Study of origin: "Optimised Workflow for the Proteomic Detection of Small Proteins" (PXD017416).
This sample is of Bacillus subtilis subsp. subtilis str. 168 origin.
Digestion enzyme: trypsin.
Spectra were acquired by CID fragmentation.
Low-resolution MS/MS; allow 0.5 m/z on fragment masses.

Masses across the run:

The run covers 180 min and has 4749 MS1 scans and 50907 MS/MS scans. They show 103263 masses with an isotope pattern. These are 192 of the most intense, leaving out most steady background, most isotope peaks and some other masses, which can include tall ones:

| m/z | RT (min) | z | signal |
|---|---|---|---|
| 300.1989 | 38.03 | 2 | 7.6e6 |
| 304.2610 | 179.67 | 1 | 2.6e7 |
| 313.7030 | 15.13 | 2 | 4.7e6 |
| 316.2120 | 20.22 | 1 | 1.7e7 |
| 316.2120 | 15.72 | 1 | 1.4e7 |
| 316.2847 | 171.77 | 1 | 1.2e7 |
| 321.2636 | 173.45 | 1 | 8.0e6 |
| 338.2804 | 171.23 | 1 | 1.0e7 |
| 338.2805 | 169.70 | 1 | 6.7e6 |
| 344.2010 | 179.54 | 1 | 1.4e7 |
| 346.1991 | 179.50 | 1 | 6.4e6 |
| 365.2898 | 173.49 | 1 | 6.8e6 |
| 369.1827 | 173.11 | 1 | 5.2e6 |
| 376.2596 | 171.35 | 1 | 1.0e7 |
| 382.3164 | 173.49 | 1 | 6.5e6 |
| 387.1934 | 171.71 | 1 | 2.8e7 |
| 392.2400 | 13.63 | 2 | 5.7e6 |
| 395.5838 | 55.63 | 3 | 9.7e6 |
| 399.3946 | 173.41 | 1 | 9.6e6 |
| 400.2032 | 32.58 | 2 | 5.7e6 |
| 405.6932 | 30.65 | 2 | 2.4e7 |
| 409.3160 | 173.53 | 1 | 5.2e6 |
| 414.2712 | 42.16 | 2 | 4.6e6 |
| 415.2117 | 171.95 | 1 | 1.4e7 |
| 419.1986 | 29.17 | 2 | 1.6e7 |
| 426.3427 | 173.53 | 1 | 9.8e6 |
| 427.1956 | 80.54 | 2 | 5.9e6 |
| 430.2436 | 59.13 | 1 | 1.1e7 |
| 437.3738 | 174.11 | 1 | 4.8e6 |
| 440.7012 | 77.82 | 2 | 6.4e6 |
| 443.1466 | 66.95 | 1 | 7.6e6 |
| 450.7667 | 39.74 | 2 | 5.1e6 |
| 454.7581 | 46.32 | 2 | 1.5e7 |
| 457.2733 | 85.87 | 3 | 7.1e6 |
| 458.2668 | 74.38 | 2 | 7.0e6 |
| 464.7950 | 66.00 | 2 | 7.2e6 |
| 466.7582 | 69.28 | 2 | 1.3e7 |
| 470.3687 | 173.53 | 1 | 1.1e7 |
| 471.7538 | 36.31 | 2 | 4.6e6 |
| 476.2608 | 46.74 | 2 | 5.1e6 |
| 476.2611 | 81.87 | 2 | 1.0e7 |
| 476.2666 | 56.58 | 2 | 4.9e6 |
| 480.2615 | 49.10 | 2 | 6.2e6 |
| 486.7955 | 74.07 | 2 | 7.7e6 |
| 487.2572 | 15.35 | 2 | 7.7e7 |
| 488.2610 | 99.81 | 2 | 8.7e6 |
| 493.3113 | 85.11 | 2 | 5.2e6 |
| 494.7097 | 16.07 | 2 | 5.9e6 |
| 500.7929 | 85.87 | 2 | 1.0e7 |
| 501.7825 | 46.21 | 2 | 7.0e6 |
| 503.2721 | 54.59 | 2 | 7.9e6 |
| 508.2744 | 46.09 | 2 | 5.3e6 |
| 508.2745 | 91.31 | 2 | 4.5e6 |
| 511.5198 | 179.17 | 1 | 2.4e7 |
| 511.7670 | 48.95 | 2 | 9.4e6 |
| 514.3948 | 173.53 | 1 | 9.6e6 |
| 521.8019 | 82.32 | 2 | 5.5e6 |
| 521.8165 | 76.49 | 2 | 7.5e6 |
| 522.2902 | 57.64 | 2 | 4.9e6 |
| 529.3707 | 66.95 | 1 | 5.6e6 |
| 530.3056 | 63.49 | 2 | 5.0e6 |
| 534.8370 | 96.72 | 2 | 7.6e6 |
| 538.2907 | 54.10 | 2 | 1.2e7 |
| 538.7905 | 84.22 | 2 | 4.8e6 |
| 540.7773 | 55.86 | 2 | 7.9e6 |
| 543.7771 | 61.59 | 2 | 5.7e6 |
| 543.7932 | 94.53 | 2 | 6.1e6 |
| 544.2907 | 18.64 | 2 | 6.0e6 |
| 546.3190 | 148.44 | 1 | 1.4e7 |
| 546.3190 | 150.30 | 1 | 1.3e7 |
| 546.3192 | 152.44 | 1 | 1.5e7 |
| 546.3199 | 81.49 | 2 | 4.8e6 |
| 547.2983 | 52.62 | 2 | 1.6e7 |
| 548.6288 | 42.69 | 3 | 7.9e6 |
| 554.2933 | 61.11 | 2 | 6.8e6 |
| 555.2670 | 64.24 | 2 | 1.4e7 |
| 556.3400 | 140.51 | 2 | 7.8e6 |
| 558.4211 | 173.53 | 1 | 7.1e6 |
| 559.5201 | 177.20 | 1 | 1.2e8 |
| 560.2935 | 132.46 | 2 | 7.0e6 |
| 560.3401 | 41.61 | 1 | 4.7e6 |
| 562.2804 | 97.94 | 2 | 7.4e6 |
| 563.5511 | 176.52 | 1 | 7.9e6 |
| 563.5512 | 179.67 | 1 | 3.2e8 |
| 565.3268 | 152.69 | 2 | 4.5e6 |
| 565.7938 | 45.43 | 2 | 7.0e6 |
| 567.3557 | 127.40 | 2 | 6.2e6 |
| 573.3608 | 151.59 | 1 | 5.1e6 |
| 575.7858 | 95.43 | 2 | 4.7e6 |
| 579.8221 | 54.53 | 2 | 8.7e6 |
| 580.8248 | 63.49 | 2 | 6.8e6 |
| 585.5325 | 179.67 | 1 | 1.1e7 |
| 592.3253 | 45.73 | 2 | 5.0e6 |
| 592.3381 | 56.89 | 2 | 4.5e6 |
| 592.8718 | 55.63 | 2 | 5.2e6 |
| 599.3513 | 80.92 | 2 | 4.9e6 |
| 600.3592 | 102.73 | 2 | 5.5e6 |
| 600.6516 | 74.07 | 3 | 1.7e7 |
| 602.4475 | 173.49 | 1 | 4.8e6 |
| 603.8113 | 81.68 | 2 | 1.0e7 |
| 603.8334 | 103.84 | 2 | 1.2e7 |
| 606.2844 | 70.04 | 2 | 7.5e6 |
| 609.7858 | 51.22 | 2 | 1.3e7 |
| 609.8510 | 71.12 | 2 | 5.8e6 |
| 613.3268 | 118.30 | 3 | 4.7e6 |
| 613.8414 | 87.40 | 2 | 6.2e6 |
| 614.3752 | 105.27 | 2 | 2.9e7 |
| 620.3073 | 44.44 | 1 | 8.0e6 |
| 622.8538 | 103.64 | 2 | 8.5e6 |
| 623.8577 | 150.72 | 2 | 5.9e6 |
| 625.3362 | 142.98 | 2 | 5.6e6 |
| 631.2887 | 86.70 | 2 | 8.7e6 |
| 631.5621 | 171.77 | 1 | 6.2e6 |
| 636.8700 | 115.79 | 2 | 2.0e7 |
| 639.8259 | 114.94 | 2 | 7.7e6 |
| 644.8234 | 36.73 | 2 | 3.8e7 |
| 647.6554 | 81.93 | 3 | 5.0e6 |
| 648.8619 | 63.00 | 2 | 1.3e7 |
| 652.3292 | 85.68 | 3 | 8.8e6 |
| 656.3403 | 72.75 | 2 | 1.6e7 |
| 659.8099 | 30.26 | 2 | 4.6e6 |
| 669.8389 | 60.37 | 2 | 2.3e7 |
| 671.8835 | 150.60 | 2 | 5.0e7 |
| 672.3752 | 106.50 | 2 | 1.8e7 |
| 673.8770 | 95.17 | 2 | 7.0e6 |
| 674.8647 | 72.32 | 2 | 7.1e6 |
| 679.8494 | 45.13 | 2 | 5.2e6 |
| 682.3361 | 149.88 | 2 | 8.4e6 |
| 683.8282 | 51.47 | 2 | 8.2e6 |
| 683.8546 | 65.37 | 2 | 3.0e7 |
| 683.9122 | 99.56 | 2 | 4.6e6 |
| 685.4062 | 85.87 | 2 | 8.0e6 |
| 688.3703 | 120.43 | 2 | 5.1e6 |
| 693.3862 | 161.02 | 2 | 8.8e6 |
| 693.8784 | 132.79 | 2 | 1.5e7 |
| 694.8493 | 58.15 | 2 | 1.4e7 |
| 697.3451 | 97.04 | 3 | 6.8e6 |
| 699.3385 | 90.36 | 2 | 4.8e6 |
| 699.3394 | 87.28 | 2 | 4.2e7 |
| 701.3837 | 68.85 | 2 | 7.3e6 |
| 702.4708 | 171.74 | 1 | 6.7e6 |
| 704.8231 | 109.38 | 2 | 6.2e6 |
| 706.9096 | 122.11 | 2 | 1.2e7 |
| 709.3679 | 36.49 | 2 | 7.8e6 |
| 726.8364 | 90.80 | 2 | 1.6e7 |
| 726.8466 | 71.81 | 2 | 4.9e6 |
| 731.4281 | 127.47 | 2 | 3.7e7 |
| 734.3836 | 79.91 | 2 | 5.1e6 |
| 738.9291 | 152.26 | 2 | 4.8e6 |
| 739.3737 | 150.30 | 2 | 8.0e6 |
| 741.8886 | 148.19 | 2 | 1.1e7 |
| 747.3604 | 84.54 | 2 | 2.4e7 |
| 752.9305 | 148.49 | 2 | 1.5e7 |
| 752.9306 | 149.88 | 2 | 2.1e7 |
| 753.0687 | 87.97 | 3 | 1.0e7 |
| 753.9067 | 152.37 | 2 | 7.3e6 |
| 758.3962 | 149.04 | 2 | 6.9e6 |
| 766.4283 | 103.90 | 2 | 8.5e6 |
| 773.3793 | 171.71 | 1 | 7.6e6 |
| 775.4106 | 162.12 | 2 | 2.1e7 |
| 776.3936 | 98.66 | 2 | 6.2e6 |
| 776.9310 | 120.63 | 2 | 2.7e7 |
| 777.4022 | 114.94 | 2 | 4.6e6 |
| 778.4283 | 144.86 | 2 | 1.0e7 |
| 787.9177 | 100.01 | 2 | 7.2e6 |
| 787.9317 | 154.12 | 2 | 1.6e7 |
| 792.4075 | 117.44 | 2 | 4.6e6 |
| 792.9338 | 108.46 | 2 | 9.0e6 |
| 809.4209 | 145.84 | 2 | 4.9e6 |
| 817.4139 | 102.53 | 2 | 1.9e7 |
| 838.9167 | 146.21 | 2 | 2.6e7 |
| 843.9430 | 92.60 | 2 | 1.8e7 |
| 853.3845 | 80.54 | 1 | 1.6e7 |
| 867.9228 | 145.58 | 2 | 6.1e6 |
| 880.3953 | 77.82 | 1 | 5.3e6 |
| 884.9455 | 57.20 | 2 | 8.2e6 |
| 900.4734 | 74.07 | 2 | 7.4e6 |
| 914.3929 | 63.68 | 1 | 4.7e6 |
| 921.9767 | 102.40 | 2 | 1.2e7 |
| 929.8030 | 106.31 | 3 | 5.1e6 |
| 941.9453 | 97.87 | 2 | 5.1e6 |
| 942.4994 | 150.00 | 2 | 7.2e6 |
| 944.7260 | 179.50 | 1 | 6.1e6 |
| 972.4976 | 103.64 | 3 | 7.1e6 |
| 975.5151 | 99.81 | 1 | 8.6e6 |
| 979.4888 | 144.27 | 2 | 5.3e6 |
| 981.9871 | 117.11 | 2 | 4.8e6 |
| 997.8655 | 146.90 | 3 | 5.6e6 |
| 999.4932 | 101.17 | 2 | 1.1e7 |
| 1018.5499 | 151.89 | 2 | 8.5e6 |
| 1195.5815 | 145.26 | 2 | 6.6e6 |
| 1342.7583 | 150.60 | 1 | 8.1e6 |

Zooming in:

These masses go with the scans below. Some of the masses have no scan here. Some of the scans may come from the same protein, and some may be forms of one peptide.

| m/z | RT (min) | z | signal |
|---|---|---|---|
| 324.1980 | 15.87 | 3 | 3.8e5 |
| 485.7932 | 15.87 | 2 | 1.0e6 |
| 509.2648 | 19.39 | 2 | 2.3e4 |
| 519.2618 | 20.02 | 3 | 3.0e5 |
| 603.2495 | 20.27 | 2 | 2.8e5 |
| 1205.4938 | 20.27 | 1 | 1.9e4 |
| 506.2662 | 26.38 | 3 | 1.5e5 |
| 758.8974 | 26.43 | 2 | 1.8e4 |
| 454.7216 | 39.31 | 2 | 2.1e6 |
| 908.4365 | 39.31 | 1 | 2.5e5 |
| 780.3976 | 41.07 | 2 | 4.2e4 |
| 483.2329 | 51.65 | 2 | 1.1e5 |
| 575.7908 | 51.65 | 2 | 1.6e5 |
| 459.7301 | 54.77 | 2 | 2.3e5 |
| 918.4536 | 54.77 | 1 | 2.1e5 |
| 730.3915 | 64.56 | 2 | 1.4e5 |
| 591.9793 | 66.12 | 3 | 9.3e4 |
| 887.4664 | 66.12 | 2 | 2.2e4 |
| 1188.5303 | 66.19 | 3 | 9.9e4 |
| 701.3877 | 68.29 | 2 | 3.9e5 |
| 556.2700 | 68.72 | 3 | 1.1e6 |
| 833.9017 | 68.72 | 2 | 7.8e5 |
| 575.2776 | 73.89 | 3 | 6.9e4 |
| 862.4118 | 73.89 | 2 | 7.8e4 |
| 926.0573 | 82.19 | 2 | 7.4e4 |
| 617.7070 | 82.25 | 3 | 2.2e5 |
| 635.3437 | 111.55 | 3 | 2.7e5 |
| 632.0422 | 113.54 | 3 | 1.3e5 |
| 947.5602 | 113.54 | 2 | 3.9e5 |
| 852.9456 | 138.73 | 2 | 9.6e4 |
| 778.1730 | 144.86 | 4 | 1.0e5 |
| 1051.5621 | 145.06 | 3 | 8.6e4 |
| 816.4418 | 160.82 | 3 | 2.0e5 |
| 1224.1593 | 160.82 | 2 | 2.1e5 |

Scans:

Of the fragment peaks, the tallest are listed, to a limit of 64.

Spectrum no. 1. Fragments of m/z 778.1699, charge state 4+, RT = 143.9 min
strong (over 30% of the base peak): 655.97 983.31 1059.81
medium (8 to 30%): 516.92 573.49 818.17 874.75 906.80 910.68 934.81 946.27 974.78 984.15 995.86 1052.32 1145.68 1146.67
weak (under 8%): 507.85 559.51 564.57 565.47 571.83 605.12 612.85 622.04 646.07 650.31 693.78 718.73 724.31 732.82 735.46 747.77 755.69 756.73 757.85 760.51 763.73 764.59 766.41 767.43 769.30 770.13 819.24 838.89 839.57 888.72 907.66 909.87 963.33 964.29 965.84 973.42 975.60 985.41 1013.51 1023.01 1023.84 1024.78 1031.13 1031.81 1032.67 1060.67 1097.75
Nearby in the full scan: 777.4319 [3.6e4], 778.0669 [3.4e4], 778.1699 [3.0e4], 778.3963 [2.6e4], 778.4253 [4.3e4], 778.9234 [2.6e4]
Peak identities: b9^2 516.92, b10^2 573.49, y18^3 655.97, y6 724.31, b17^2 910.68, y17^2 934.81, y18^2 983.31, b10 1145.68, b10 isotope 1146.67
Peptide candidates: {"TLGRFQLTDIPPAPRGVPQIEVSFDIDK": "high"}
Protein: Chaperone protein DnaK (dnaK, P17820)

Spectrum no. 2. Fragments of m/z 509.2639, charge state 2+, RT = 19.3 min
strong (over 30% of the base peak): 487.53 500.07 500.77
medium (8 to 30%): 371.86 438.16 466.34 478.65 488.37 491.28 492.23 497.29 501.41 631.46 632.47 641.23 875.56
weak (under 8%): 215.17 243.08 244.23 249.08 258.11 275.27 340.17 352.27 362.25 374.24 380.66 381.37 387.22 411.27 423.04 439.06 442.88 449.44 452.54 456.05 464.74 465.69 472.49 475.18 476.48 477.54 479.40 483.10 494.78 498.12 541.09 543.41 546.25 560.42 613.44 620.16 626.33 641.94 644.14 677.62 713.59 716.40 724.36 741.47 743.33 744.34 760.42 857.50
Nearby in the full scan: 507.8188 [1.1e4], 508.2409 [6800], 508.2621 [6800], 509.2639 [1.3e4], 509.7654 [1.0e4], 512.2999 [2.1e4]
Peak identities: y2 275.27, y6-H2O^2 371.86, y3 374.24, b3 387.22, y7^2 438.16, precursor-H2O^2 500.07, y5-H2O 613.44, b5-H2O 626.33, y5 631.46, y6 760.42, y7-H2O 857.50, y7 875.56
Peptide candidates: {"(carb)-VDEEQVKK": "high"}
Protein: Chaperone protein DnaK (dnaK, P17820)

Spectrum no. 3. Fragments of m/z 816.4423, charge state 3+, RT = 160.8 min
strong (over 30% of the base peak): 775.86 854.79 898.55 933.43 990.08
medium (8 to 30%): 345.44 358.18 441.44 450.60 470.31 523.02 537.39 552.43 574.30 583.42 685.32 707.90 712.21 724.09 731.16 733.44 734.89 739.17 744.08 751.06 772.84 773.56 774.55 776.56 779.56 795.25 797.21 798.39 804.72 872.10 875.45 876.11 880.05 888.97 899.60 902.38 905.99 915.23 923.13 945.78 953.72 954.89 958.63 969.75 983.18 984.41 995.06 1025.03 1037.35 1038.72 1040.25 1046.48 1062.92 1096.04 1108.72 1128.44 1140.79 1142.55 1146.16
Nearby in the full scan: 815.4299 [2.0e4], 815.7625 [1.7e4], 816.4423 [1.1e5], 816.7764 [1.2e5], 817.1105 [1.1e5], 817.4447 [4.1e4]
Peak identities: b4 470.31, b5 583.42, y15^2 775.86, b7-H2O 779.56, b15^2 804.72, b16^2 854.79, y17^2 875.45, b8 898.55, b8 isotope 899.60, y18^2 933.43, b10 1108.72
Peptide candidates: {"(carb)-DVVLLDVTPLSLGIETMGGVFTK": "high"}
Protein: Chaperone protein DnaK (dnaK, P17820)

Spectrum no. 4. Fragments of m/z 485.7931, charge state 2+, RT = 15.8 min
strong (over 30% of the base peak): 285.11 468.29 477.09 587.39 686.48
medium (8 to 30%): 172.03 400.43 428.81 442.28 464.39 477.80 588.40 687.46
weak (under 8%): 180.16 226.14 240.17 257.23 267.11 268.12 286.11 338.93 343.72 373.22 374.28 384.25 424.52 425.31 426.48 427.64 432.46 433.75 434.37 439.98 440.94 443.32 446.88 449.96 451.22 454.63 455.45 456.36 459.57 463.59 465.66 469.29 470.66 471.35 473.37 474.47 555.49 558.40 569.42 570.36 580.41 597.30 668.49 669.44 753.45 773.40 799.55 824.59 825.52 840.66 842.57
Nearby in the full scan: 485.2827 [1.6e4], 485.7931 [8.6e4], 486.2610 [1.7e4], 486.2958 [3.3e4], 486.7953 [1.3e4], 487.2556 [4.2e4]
Peak identities: b2 172.03, a3 257.23, b3-H2O 267.11, b3-NH3 268.12, b3 285.11, y6^2 343.72, y3 374.28, b4 384.25, y7^2 400.43, y8^2 428.81, y4 473.37, y4 isotope 474.47, precursor-H2O^2 477.09, y5-NH3 570.36, y5 587.39, y5 isotope 588.40, y6-H2O 668.49, y6-NH3 669.44, y6 686.48, y6 isotope 687.46, b7 753.45, y7 799.55, b8 824.59, b8 isotope 825.52
Peptide candidates: {"NGIVNVRAK": "very high"}
Protein: Chaperone protein DnaK (dnaK, P17820)

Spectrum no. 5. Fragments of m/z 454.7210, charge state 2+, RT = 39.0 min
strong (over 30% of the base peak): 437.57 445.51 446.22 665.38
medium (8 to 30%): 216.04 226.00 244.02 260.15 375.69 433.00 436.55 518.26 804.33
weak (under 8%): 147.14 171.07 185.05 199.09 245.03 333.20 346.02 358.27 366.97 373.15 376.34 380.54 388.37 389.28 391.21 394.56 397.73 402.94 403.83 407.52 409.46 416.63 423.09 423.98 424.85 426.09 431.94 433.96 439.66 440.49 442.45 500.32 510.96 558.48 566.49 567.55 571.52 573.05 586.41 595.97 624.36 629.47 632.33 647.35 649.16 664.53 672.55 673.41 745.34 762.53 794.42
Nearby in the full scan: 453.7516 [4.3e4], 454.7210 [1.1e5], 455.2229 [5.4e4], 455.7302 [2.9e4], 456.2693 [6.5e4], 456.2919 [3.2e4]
Peak identities: y1 147.14, a2 216.04, b2-H2O 226.00, b2 244.02, y2 260.15, b3-H2O 373.15, y3 389.28, b3 391.21, precursor-H2O^2 445.51, y4-H2O 500.32, y4 518.26, y5-H2O 647.35, b5 649.16, y5 665.38, b6-NH3 745.34, y6 794.42
Peptide candidates: {"NEFEEIK": "very high"}
Protein: Chaperone protein DnaK (dnaK, P17820)

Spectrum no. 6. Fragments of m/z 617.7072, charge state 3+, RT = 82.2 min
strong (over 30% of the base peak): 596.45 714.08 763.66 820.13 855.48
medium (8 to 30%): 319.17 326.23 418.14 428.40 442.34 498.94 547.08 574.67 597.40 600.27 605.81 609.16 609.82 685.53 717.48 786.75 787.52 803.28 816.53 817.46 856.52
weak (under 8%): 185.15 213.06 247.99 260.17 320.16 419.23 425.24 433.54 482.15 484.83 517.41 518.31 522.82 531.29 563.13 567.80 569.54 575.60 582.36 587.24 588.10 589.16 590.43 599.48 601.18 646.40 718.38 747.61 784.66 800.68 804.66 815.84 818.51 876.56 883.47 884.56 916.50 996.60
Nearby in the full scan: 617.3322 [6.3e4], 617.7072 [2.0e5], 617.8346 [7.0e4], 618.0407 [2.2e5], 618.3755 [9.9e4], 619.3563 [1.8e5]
Peak identities: a2 185.15, b2 213.06, y2 260.17, b3 326.23, b4 425.24, y8^2 428.40, b9^2 or y4-H2O 442.34, y9^2 484.83, b10^2 498.94, y16^3 or b11^2 547.08, y10^2 563.13, y13^2 685.53, y14^2 714.08, y15^2 763.66, y16^2 820.13, y8 855.48, y8 isotope 856.52, y17^2 876.56, b9 883.47, b9 isotope 884.56, b10 996.60
Peptide candidates: {"VILVGGSTRIPAVQEAIK": "very high"}
Protein: Chaperone protein DnaK (dnaK, P17820)

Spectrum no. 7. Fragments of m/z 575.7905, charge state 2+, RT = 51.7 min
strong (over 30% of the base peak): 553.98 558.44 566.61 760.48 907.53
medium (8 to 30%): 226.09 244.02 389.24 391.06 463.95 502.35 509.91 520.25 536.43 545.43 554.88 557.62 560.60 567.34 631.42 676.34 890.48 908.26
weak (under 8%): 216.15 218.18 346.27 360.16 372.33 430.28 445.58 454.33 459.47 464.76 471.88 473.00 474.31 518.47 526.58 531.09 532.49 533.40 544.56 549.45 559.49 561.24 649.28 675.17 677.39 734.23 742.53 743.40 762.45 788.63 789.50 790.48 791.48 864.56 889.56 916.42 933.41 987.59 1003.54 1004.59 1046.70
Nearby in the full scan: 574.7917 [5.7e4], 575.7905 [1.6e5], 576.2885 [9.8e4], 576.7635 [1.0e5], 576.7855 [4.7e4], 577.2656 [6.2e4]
Compared with scan 5, this peptide measures about 242.14 Da heavier. The peaks in common include that scan's b2, b3 and b5. Shifted by that mass: that scan's y1 to 389.24 (y3 here), y2 to 502.35 (y4 here), y3 to 631.42 (y5 here), y4 to 760.48 (y6 here), y5 to 907.53 (y7 here).
Peak identities: a2 216.15, y2 218.18, b2-H2O 226.09, b2 244.02, y3 389.24, b3 391.06, y7^2 454.33, y4 502.35, y8-H2O^2 509.91, b4 520.25, precursor-H2O^2 566.61, y5 631.42, b5 649.28, y6-H2O 742.53, y6 760.48, b6 762.45, y7-H2O 889.56, y7-NH3 890.48, y7 907.53, b7-NH3 916.42, b7 933.41, b8 1004.59
Peptide candidates: {"NEFEEIK(carb)AK": "high"}
Protein: Chaperone protein DnaK (dnaK, P17820)

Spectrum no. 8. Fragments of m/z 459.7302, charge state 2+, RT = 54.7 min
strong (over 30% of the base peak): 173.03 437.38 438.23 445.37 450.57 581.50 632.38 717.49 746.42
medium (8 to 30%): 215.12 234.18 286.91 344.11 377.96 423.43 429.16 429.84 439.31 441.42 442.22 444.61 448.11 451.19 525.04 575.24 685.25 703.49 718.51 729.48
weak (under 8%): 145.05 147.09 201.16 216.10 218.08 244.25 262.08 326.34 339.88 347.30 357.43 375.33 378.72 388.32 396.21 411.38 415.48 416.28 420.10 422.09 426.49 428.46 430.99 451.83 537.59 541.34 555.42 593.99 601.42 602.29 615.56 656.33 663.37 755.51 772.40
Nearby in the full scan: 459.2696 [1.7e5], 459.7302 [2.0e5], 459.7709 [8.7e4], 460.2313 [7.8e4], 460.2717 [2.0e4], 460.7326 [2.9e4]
Peak identities: a1 145.05, y1 147.09, b1 173.03, y2 234.18, b3 344.11, y3 347.30, a4 429.16, precursor-H2O^2 450.57, y5 575.24, y6 632.38, b6 685.25, y7 746.42, b7 772.40
Peptide candidates: {"(carb)-ENGIDLSK": "high"}
Protein: Chaperone protein DnaK (dnaK, P17820)

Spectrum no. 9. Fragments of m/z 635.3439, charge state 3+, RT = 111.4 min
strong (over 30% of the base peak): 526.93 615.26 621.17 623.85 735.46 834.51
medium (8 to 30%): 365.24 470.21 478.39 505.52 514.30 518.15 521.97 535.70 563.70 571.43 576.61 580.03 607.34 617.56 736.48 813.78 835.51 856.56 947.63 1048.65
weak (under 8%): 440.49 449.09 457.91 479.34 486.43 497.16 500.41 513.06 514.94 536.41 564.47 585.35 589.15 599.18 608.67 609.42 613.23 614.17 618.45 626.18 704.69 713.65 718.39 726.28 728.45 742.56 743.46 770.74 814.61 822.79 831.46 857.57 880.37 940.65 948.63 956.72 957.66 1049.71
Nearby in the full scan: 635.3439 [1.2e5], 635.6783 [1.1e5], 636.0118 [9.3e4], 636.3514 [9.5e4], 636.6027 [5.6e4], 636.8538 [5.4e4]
Peak identities: y3 365.24, y4 478.39, b4 486.43, b13^3 514.30, b9-H2O^2 526.93, b9^2 535.70, b10-H2O^2 576.61, y10-H2O^2 580.03, b10^2 585.35, y5 607.34, b5 615.26, y6-NH3 718.39, b6 728.45, y6 735.46, y6 isotope 736.48, y14^2 831.46, y7 834.51, y7 isotope 835.51, b7 856.56, y8 947.63, y8 isotope 948.63, y9 1048.65, y9 isotope 1049.71
Peptide candidates: {"(carb)-AKKDELQTIVQELSMK": "low", "AKK(carb)DELQTIVQELSMK": "very low", "AK(carb)KDELQTIVQELSMK": "very low"}
Protein: Chaperone protein DnaK (dnaK, P17820)

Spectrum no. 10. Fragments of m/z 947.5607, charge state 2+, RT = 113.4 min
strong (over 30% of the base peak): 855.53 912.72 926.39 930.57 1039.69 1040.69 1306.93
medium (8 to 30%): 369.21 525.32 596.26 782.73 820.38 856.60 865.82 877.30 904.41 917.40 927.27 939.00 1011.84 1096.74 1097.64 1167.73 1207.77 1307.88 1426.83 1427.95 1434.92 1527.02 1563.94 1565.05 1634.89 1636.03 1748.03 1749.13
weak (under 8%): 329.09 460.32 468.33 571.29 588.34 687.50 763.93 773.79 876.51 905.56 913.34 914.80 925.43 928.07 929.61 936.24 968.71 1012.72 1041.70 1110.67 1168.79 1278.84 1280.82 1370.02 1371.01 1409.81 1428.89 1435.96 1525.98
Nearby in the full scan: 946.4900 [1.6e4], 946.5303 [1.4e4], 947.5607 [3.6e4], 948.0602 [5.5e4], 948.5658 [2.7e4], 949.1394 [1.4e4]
Relative to scan 6, this peptide measures about 43.01 Da heavier. Shared peaks include that scan's y8, y15^2, y16^2 and y17^2. Moved by the same mass: that scan's b3 to 369.21, b4 to 468.33, b9 to 926.39, b10 to 1039.69.
Peak identities: b3 369.21, y4 460.32, b4 468.33, b5 525.32, y5-NH3 571.29, y5 588.34, y6 687.50, y15^2 763.93, b15^2 782.73, y16^2 820.38, y8 855.53, y8 isotope 856.60, y17^2 876.51, b9 926.39, b9 isotope 927.27, y9 968.71, b10 1039.69, b10 isotope 1040.69, b12 1207.77, a13 1278.84, b13 1306.93, b13 isotope 1307.88, y14-NH3 1409.81, y14 1426.83, y14 isotope 1427.95, b14 1434.92, b14 isotope 1435.96, y15 1525.98, b15 1563.94, b15 isotope 1565.05, b16 1634.89, b16 isotope 1636.03, b17 1748.03, b17 isotope 1749.13
Peptide candidates: {"(carb)-VILVGGSTRIPAVQEAIK": "high"}
Protein: Chaperone protein DnaK (dnaK, P17820)

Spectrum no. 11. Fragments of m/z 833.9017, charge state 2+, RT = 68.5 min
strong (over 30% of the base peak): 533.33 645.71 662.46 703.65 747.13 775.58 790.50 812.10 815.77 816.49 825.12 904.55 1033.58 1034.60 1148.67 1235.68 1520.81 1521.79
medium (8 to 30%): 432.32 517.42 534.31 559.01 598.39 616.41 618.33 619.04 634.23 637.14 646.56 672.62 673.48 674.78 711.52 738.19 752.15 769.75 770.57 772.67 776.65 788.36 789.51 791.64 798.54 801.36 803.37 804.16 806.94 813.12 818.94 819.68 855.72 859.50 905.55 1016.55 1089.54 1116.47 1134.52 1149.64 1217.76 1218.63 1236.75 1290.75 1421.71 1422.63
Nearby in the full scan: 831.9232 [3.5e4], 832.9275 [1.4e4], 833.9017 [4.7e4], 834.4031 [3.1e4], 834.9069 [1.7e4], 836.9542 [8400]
Peak identities: b5 432.32, y8^2 517.42, y4 533.33, y4 isotope 534.31, b7-H2O 616.41, y10^2 618.33, b7 634.23, y5 662.46, y12^2 703.65, b13^2 711.52, y13^2 747.13, y6 775.58, y6 isotope 776.65, y14^2 790.50, precursor-H2O^2 825.12, y7 904.55, y7 isotope 905.55, y8-NH3 1016.55, y8 1033.58, y8 isotope 1034.60, b11-H2O 1116.47, b11 1134.52, y9 1148.67, y9 isotope 1149.64, y10 1235.68, y10 isotope 1236.75, b12 1290.75, b13 1421.71, b13 isotope 1422.63, b14 1520.81, b14 isotope 1521.79
Peptide candidates: {"SSSGLSDEEIERMVK": "very high"}
Protein: Chaperone protein DnaK (dnaK, P17820)

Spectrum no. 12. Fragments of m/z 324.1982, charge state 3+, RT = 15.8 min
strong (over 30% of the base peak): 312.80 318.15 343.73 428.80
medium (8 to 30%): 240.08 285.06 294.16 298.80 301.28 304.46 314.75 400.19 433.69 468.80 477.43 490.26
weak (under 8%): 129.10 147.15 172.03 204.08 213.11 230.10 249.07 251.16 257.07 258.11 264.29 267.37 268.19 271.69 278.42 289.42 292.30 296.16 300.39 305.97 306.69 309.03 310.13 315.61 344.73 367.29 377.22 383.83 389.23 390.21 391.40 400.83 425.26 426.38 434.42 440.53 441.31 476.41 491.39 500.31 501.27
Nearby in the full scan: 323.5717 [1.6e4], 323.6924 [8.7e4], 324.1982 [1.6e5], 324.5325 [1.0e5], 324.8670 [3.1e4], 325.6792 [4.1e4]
Same neutral mass as scan 4, at another charge and at about the same time. The peaks in common include that scan's b2, b3, y6^2, y7^2 and y8^2.
Peak identities: y1-H2O 129.10, b2 172.03, b3-NH3 268.19, b3 285.06, y5^2 294.16, precursor-H2O^3 318.15, y6^2 343.73, y7^2 400.19, y8^2 428.80
Peptide candidates: {"NGIVNVRAK": "very high"}
Protein: Chaperone protein DnaK (dnaK, P17820)

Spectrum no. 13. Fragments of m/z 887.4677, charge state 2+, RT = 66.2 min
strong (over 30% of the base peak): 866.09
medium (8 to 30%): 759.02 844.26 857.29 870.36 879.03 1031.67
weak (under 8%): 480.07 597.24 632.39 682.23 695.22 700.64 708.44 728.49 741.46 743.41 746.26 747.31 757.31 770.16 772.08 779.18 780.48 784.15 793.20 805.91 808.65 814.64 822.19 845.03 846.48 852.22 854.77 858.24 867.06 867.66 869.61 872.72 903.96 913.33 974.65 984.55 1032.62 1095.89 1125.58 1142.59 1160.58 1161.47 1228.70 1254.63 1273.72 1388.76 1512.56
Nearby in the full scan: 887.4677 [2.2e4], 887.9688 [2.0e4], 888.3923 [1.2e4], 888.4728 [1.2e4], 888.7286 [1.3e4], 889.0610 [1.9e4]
Peak identities: y5 632.39, b6 743.41, y6 747.31, y13^2 759.02, y7 846.48, y9 1031.67, y9 isotope 1032.62, b10-NH3 1125.58, y10 1160.58, y10 isotope 1161.47, y12 1388.76
Peptide candidates: {"(carb)-TLKDLEGKVDEEQVK": "high", "TLK(carb)DLEGKVDEEQVK": "very low"}
Protein: Chaperone protein DnaK (dnaK, P17820)

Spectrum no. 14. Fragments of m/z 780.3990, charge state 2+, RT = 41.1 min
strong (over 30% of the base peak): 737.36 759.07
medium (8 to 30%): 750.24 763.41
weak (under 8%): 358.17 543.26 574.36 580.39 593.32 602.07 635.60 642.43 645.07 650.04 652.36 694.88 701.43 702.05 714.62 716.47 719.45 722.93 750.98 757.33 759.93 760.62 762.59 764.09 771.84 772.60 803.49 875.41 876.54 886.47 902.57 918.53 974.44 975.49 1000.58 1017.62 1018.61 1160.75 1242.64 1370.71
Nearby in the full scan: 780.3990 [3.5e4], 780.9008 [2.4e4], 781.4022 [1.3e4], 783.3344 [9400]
Peak identities: y10^2 602.07, b6 642.43, y12^2 722.93, b7 757.33, b8 886.47, y7 918.53, y8 1017.62, y8 isotope 1018.61, b11 1242.64
Peptide candidates: {"DLEGKVDEEQVK(carb)K": "very low", "DLEGKVDEEQVKK(carb)": "very low"}
Protein: Chaperone protein DnaK (dnaK, P17820), if the peptide is right

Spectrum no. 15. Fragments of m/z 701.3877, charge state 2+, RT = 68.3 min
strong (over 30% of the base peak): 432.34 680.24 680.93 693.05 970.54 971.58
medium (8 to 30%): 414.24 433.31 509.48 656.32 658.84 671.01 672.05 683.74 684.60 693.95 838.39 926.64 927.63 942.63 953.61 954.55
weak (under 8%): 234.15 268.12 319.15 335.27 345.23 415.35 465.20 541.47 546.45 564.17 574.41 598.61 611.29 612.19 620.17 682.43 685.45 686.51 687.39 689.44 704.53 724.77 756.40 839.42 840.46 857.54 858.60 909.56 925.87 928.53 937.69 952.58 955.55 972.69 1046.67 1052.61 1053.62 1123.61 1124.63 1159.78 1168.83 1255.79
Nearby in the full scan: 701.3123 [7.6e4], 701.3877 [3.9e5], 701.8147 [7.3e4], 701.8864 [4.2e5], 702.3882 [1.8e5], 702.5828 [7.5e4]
Peak identities: y2 234.15, y3 335.27, y4-H2O 414.24, y4 432.34, y4 isotope 433.31, y9^2 509.48, b4 541.47, b6 756.40, b7 857.54, b7 isotope 858.60, a8 942.63, b8-H2O 952.58, b8-NH3 953.61, b8-NH3 isotope 954.55, b8 970.54, b8 isotope 971.58, b10 1168.83, b11 1255.79
Peptide candidates: {"(carb)-LIDRNTTIPTSK": "moderate"}
Protein: Chaperone protein DnaK (dnaK, P17820), if the peptide is right

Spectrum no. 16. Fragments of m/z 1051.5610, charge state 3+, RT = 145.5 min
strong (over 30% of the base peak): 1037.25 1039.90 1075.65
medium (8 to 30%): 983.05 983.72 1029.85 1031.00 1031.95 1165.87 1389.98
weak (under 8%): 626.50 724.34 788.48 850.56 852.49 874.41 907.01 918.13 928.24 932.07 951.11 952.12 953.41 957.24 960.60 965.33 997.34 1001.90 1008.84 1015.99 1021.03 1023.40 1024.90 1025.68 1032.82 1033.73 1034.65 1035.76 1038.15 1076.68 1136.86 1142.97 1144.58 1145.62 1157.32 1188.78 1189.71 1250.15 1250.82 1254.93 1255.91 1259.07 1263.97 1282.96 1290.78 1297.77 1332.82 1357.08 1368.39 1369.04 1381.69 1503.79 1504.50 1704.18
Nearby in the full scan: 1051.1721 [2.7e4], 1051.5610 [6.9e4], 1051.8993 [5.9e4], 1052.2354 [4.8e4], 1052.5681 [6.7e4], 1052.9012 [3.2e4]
Peak identities: y15^2 850.56, b8 960.60, y18^2 983.05, y19-H2O^2 or y19-NH3^2 1031.00, y19^2 1039.90, b9 1075.65, b9 isotope 1076.68, b21^2 1165.87, b10 1188.78, b10 isotope 1189.71, y11 1290.78, y12 or b25^2 1389.98
Peptide candidates: {"(carb)-TLGRFQLTDIPPAPRGVPQIEVSFDIDK": "very low"}
Protein: Chaperone protein DnaK (dnaK, P17820), if the peptide is right

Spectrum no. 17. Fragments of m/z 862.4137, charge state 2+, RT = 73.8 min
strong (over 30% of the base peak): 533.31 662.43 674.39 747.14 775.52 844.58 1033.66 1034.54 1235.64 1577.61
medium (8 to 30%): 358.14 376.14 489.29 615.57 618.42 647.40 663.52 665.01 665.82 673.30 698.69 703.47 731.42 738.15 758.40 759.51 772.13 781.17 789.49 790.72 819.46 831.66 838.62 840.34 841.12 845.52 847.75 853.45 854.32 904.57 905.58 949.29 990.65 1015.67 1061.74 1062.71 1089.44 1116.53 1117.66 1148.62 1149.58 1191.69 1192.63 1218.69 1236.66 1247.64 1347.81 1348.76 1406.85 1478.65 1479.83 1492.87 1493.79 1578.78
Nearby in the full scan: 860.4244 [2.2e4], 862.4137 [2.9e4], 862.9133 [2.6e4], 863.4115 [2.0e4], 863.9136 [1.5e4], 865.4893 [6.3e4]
Against scan 11, the neutral mass is about 57.02 Da heavier. Recurring here: scan 11's y7, y8, y9, y10, y10^2, y12^2, y13^2 and y14^2. Moved by the same mass: that scan's b5 to 489.29, b11 to 1191.69, b13 to 1478.65, b14 to 1577.61.
Peak identities: b4-H2O 358.14, b4 376.14, b5 489.29, y4 533.31, y10^2 618.42, y5 662.43, y5 isotope 663.52, b7-H2O 673.30, b12^2 674.39, y12^2 703.47, y13^2 747.14, y6 775.52, y14^2 790.72, precursor-H2O^2 853.45, y7 904.57, y7 isotope 905.58, b9 949.29, y8 1033.66, y8 isotope 1034.54, y9 1148.62, y9 isotope 1149.58, b11 1191.69, y10 1235.64, y10 isotope 1236.66, y11 1348.76, b13 1478.65, b13 isotope 1479.83, y13 1492.87, y13 isotope 1493.79, b14 1577.61, b14 isotope 1578.78
Peptide candidates: {"(cam)-SSSGLSDEEIERMVK": "high"}
Protein: Chaperone protein DnaK (dnaK, P17820)

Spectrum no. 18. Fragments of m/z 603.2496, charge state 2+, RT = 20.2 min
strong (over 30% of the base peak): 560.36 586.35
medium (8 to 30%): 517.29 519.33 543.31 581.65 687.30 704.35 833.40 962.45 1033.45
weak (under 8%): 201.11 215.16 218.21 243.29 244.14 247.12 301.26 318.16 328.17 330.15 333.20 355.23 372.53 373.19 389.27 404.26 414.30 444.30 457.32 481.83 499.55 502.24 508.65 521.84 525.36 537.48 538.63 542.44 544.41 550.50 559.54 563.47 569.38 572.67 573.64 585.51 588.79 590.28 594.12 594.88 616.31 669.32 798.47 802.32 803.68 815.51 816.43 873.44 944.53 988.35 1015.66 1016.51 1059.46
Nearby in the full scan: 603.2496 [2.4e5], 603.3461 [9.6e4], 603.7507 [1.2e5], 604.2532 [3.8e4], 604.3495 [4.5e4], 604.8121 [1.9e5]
Peak identities: y2 218.21, y3 333.20, b3 373.19, y4 404.26, y9^2 481.83, y10^2 517.29, y5 519.33, y6 590.28, b5 616.31, b6 687.30, y7 704.35, y8-NH3 816.43, y8 833.40, b8 873.44, y9 962.45, b9 988.35, y10-NH3 1016.51, y10 1033.45, b10 1059.46
Peptide candidates: {"(carb)-EAEENADADAK": "high"}
Protein: Chaperone protein DnaK (dnaK, P17820)

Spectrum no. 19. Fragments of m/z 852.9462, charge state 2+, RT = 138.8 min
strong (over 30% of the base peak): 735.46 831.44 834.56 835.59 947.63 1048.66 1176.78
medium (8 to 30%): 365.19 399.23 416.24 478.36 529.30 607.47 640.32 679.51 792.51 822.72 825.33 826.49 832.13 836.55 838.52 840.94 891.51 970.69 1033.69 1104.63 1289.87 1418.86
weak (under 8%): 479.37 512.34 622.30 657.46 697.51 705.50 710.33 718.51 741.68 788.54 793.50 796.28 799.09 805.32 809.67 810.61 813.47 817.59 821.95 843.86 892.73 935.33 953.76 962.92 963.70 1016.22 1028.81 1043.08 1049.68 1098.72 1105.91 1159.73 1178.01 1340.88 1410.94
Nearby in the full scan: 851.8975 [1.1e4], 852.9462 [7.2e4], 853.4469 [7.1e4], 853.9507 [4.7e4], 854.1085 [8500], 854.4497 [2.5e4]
Peak identities: y3 365.19, b3-NH3 399.23, b3 416.24, y4 478.36, b4-NH3 512.34, b4 529.30, y5 607.47, b5-NH3 640.32, b5 657.46, y6-NH3 718.51, y6 735.46, y7-NH3 817.59, y7 834.56, y7 isotope 835.59, y8 947.63, b8 970.69, y9 1048.66, y9 isotope 1049.68, b9 1098.72, y10-NH3 1159.73, y10 1176.78, y11 1289.87, b11 1340.88, b12-NH3 1410.94, y12 1418.86
Peptide candidates: {"(carb)-KDELQTIVQELSMK": "moderate", "K(carb)DELQTIVQELSMK": "very low"}
Protein: Chaperone protein DnaK (dnaK, P17820)

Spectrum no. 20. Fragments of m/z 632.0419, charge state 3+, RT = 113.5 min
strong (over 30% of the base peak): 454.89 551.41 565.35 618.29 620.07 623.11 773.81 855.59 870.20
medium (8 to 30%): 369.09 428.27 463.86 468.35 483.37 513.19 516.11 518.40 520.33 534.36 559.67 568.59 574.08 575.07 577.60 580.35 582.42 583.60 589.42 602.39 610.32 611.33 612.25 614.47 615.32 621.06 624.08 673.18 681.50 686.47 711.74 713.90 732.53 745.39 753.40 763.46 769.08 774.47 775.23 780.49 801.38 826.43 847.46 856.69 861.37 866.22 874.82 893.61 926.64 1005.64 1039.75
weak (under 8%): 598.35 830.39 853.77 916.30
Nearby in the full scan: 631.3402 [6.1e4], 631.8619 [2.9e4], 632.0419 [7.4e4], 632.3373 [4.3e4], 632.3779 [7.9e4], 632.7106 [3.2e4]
Peak identities: b9-H2O^2 454.89, b9^2 463.86, b4 468.35, b10^2 520.33, b6 582.42, b6 isotope 583.60, y14^2 713.90, y15^2 763.46, y8 855.59, y8 isotope 856.69, b17^2 874.82, b9 926.64, b10 1039.75
Peptide candidates: {"(carb)-VILVGGSTRIPAVQEAIK": "very low"}
Protein: Chaperone protein DnaK (dnaK, P17820), if the peptide is right

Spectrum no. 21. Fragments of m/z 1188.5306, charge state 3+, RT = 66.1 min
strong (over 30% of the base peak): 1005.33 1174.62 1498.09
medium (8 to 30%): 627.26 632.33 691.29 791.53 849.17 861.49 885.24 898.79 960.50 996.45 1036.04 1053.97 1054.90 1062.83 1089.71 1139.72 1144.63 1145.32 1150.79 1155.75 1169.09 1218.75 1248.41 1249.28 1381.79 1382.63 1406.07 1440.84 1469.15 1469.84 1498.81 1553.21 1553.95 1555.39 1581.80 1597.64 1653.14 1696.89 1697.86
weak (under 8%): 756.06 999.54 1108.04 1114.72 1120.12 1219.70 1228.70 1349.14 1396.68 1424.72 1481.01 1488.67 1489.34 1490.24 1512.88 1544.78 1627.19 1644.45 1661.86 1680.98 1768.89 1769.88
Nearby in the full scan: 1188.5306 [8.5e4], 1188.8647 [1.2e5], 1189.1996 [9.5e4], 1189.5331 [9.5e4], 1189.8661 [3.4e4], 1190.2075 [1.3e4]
Peak identities: b6 627.26, y5 632.33, y12^2 756.06, y13^2 791.53, y14^2 849.17, y7 861.49, b18^2 885.24, y15^2 898.79, y8 960.50, y17^2 1005.33, y18^2 1062.83, y9 1089.71, y31^3 1108.04, y19^2 1120.12, y32^3 1150.79, y20^2 1155.75, y10 1218.75, y22^2 1248.41, y11 1381.79, y11 isotope 1382.63, b15 or y26^2 1440.84, y27^2 1469.15, y28^2 1498.09, y13 1581.80, y30^2 1597.64, y14 1696.89, y14 isotope 1697.86, b18 1768.89, b18 isotope 1769.88
Peptide candidates: {"(carb)-AQQAQGGANAEGKADDNVVDAEYEEVNDDQNKK": "moderate"}
Protein: Chaperone protein DnaK (dnaK, P17820), if the peptide is right

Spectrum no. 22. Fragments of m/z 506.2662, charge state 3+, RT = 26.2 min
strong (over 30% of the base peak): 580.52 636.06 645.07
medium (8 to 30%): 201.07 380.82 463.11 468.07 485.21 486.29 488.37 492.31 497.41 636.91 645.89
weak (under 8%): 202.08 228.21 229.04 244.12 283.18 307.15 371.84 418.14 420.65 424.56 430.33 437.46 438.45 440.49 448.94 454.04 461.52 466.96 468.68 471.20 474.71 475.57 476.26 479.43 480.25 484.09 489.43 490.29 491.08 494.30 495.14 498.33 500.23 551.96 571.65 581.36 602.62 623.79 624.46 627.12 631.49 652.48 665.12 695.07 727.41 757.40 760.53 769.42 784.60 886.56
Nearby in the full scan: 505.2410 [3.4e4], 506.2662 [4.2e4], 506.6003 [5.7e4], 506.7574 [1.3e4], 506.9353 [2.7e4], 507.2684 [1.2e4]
Peak identities: a2 201.07, b2 229.04, y6^2 380.82, y7^2 438.45, y12^3 468.07, y4-NH3 485.21, y9^2 551.96, y10^2 580.52, y11-H2O^2 636.06, y11^2 645.07, b7 757.40, b8 886.56
Peptide candidates: {"DLEGKVDEEQVKK": "very high"}
Protein: Chaperone protein DnaK (dnaK, P17820)

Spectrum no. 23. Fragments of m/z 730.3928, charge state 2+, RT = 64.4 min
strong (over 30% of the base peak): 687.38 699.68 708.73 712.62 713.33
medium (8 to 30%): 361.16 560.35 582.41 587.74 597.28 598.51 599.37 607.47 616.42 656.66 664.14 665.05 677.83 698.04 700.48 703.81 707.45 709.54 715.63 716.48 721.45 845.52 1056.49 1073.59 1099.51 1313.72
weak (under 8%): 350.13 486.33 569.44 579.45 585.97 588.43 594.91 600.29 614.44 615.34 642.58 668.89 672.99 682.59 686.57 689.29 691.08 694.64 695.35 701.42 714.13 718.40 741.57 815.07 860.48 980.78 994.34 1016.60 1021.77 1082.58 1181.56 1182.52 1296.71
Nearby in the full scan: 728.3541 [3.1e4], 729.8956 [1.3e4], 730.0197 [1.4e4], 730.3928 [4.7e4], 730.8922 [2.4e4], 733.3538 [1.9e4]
Peak identities: y3 361.16, y5 588.43, b6-H2O 597.28, y11-H2O^2 607.47, b6 615.34, y11^2 616.42, y12-H2O^2 664.14, y12^2 672.99, y6 716.48, precursor-H2O^2 721.45, y7 845.52, y8 1016.60, y9 1073.59, b10-NH3 1082.58, b10 1099.51, b12-NH3 1296.71, b12 1313.72
Peptide candidates: {"DLGTGK(carb)EQNITIK": "high"}
Protein: Chaperone protein DnaK (dnaK, P17820)

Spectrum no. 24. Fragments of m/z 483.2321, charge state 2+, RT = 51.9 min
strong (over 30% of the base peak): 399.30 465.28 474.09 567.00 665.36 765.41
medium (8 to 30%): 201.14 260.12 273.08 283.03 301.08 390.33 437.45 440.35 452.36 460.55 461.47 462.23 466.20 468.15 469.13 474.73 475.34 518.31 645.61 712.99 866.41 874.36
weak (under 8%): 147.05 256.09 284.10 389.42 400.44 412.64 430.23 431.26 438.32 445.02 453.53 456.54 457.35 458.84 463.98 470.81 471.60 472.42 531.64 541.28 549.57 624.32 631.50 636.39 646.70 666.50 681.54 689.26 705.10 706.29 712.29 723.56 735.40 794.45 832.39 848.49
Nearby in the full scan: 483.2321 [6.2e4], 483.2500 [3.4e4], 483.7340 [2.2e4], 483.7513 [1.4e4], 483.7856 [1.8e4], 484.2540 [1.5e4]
Relative to scan 5, this peptide measures about 57.02 Da heavier. Shared peaks include that scan's y1, y2, y4, y5 and y6. Shifted by that mass: that scan's b2 to 301.08, b5 to 706.29.
Peak identities: y1 147.05, y2 260.12, a2 273.08, b2-H2O 283.03, b2 301.08, b3-H2O 430.23, precursor-H2O^2 474.09, y4 518.31, y5 665.36, y5 isotope 666.50, b5-NH3 689.26, b5 706.29, y6 794.45
Peptide candidates: {"(cam)-NEFEEIK": "low", "NE(cam)FEEIK": "very low"}
Protein: Chaperone protein DnaK (dnaK, P17820), if the peptide is right

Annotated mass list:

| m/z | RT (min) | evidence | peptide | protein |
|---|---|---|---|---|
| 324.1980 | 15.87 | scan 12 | NGIVNVRAK | dnaK |
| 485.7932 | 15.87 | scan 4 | NGIVNVRAK | dnaK |
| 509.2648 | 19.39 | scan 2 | (carb)-VDEEQVKK | dnaK |
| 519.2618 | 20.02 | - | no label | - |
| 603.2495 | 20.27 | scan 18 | (carb)-EAEENADADAK | dnaK |
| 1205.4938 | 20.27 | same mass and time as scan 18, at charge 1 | (carb)-EAEENADADAK | dnaK |
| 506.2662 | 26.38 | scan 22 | DLEGKVDEEQVKK | dnaK |
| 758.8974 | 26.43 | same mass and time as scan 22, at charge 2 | DLEGKVDEEQVKK | dnaK |
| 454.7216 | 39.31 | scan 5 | NEFEEIK | dnaK |
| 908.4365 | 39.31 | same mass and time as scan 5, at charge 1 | NEFEEIK | dnaK |
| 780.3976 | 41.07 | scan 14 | DLEGKVDEEQVK(carb)K (only a guess) | dnaK, if the peptide is right |
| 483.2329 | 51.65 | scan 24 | (cam)-NEFEEIK (uncertain) | dnaK, if the peptide is right |
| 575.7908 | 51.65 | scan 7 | NEFEEIK(carb)AK | dnaK |
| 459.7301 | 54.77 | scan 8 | (carb)-ENGIDLSK | dnaK |
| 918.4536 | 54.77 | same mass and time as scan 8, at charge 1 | (carb)-ENGIDLSK | dnaK |
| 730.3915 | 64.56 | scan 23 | DLGTGK(carb)EQNITIK | dnaK |
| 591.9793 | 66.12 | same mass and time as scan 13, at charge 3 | (carb)-TLKDLEGKVDEEQVK (site uncertain) | dnaK |
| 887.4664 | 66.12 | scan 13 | (carb)-TLKDLEGKVDEEQVK (site uncertain) | dnaK |
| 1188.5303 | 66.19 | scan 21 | (carb)-AQQAQGGANAEGKADDNVVDAEYEEVNDDQNKK (uncertain) | dnaK, if the peptide is right |
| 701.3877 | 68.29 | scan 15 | (carb)-LIDRNTTIPTSK (uncertain) | dnaK, if the peptide is right |
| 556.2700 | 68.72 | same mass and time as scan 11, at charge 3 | SSSGLSDEEIERMVK | dnaK |
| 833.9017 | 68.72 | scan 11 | SSSGLSDEEIERMVK | dnaK |
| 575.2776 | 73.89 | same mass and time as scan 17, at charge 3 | (cam)-SSSGLSDEEIERMVK | dnaK |
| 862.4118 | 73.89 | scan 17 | (cam)-SSSGLSDEEIERMVK | dnaK |
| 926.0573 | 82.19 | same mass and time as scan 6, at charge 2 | VILVGGSTRIPAVQEAIK | dnaK |
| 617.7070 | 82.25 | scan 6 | VILVGGSTRIPAVQEAIK | dnaK |
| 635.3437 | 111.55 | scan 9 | (carb)-AKKDELQTIVQELSMK (site uncertain) | dnaK |
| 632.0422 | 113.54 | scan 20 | (carb)-VILVGGSTRIPAVQEAIK (only a guess) | dnaK, if the peptide is right |
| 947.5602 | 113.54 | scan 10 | (carb)-VILVGGSTRIPAVQEAIK | dnaK |
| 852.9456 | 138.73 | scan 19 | (carb)-KDELQTIVQELSMK (site uncertain) | dnaK |
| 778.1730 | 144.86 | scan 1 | TLGRFQLTDIPPAPRGVPQIEVSFDIDK | dnaK |
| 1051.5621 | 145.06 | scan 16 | (carb)-TLGRFQLTDIPPAPRGVPQIEVSFDIDK (only a guess) | dnaK, if the peptide is right |
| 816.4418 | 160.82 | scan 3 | (carb)-DVVLLDVTPLSLGIETMGGVFTK | dnaK |
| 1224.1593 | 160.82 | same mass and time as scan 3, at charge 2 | (carb)-DVVLLDVTPLSLGIETMGGVFTK | dnaK |

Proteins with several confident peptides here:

- Scans 1, 2, 3, 4, 5, 6, 7, 8, 9, 10, 11, 12, 13, 17, 18, 19, 22 and 23: 15 peptides of Chaperone protein DnaK (dnaK, P17820). These scans cover residues 217-224, 307-324, 358-380, 423-498, 519-534 and 549-571 of its 611 residues. Scans 14, 15, 16, 20, 21 and 24 may belong here too.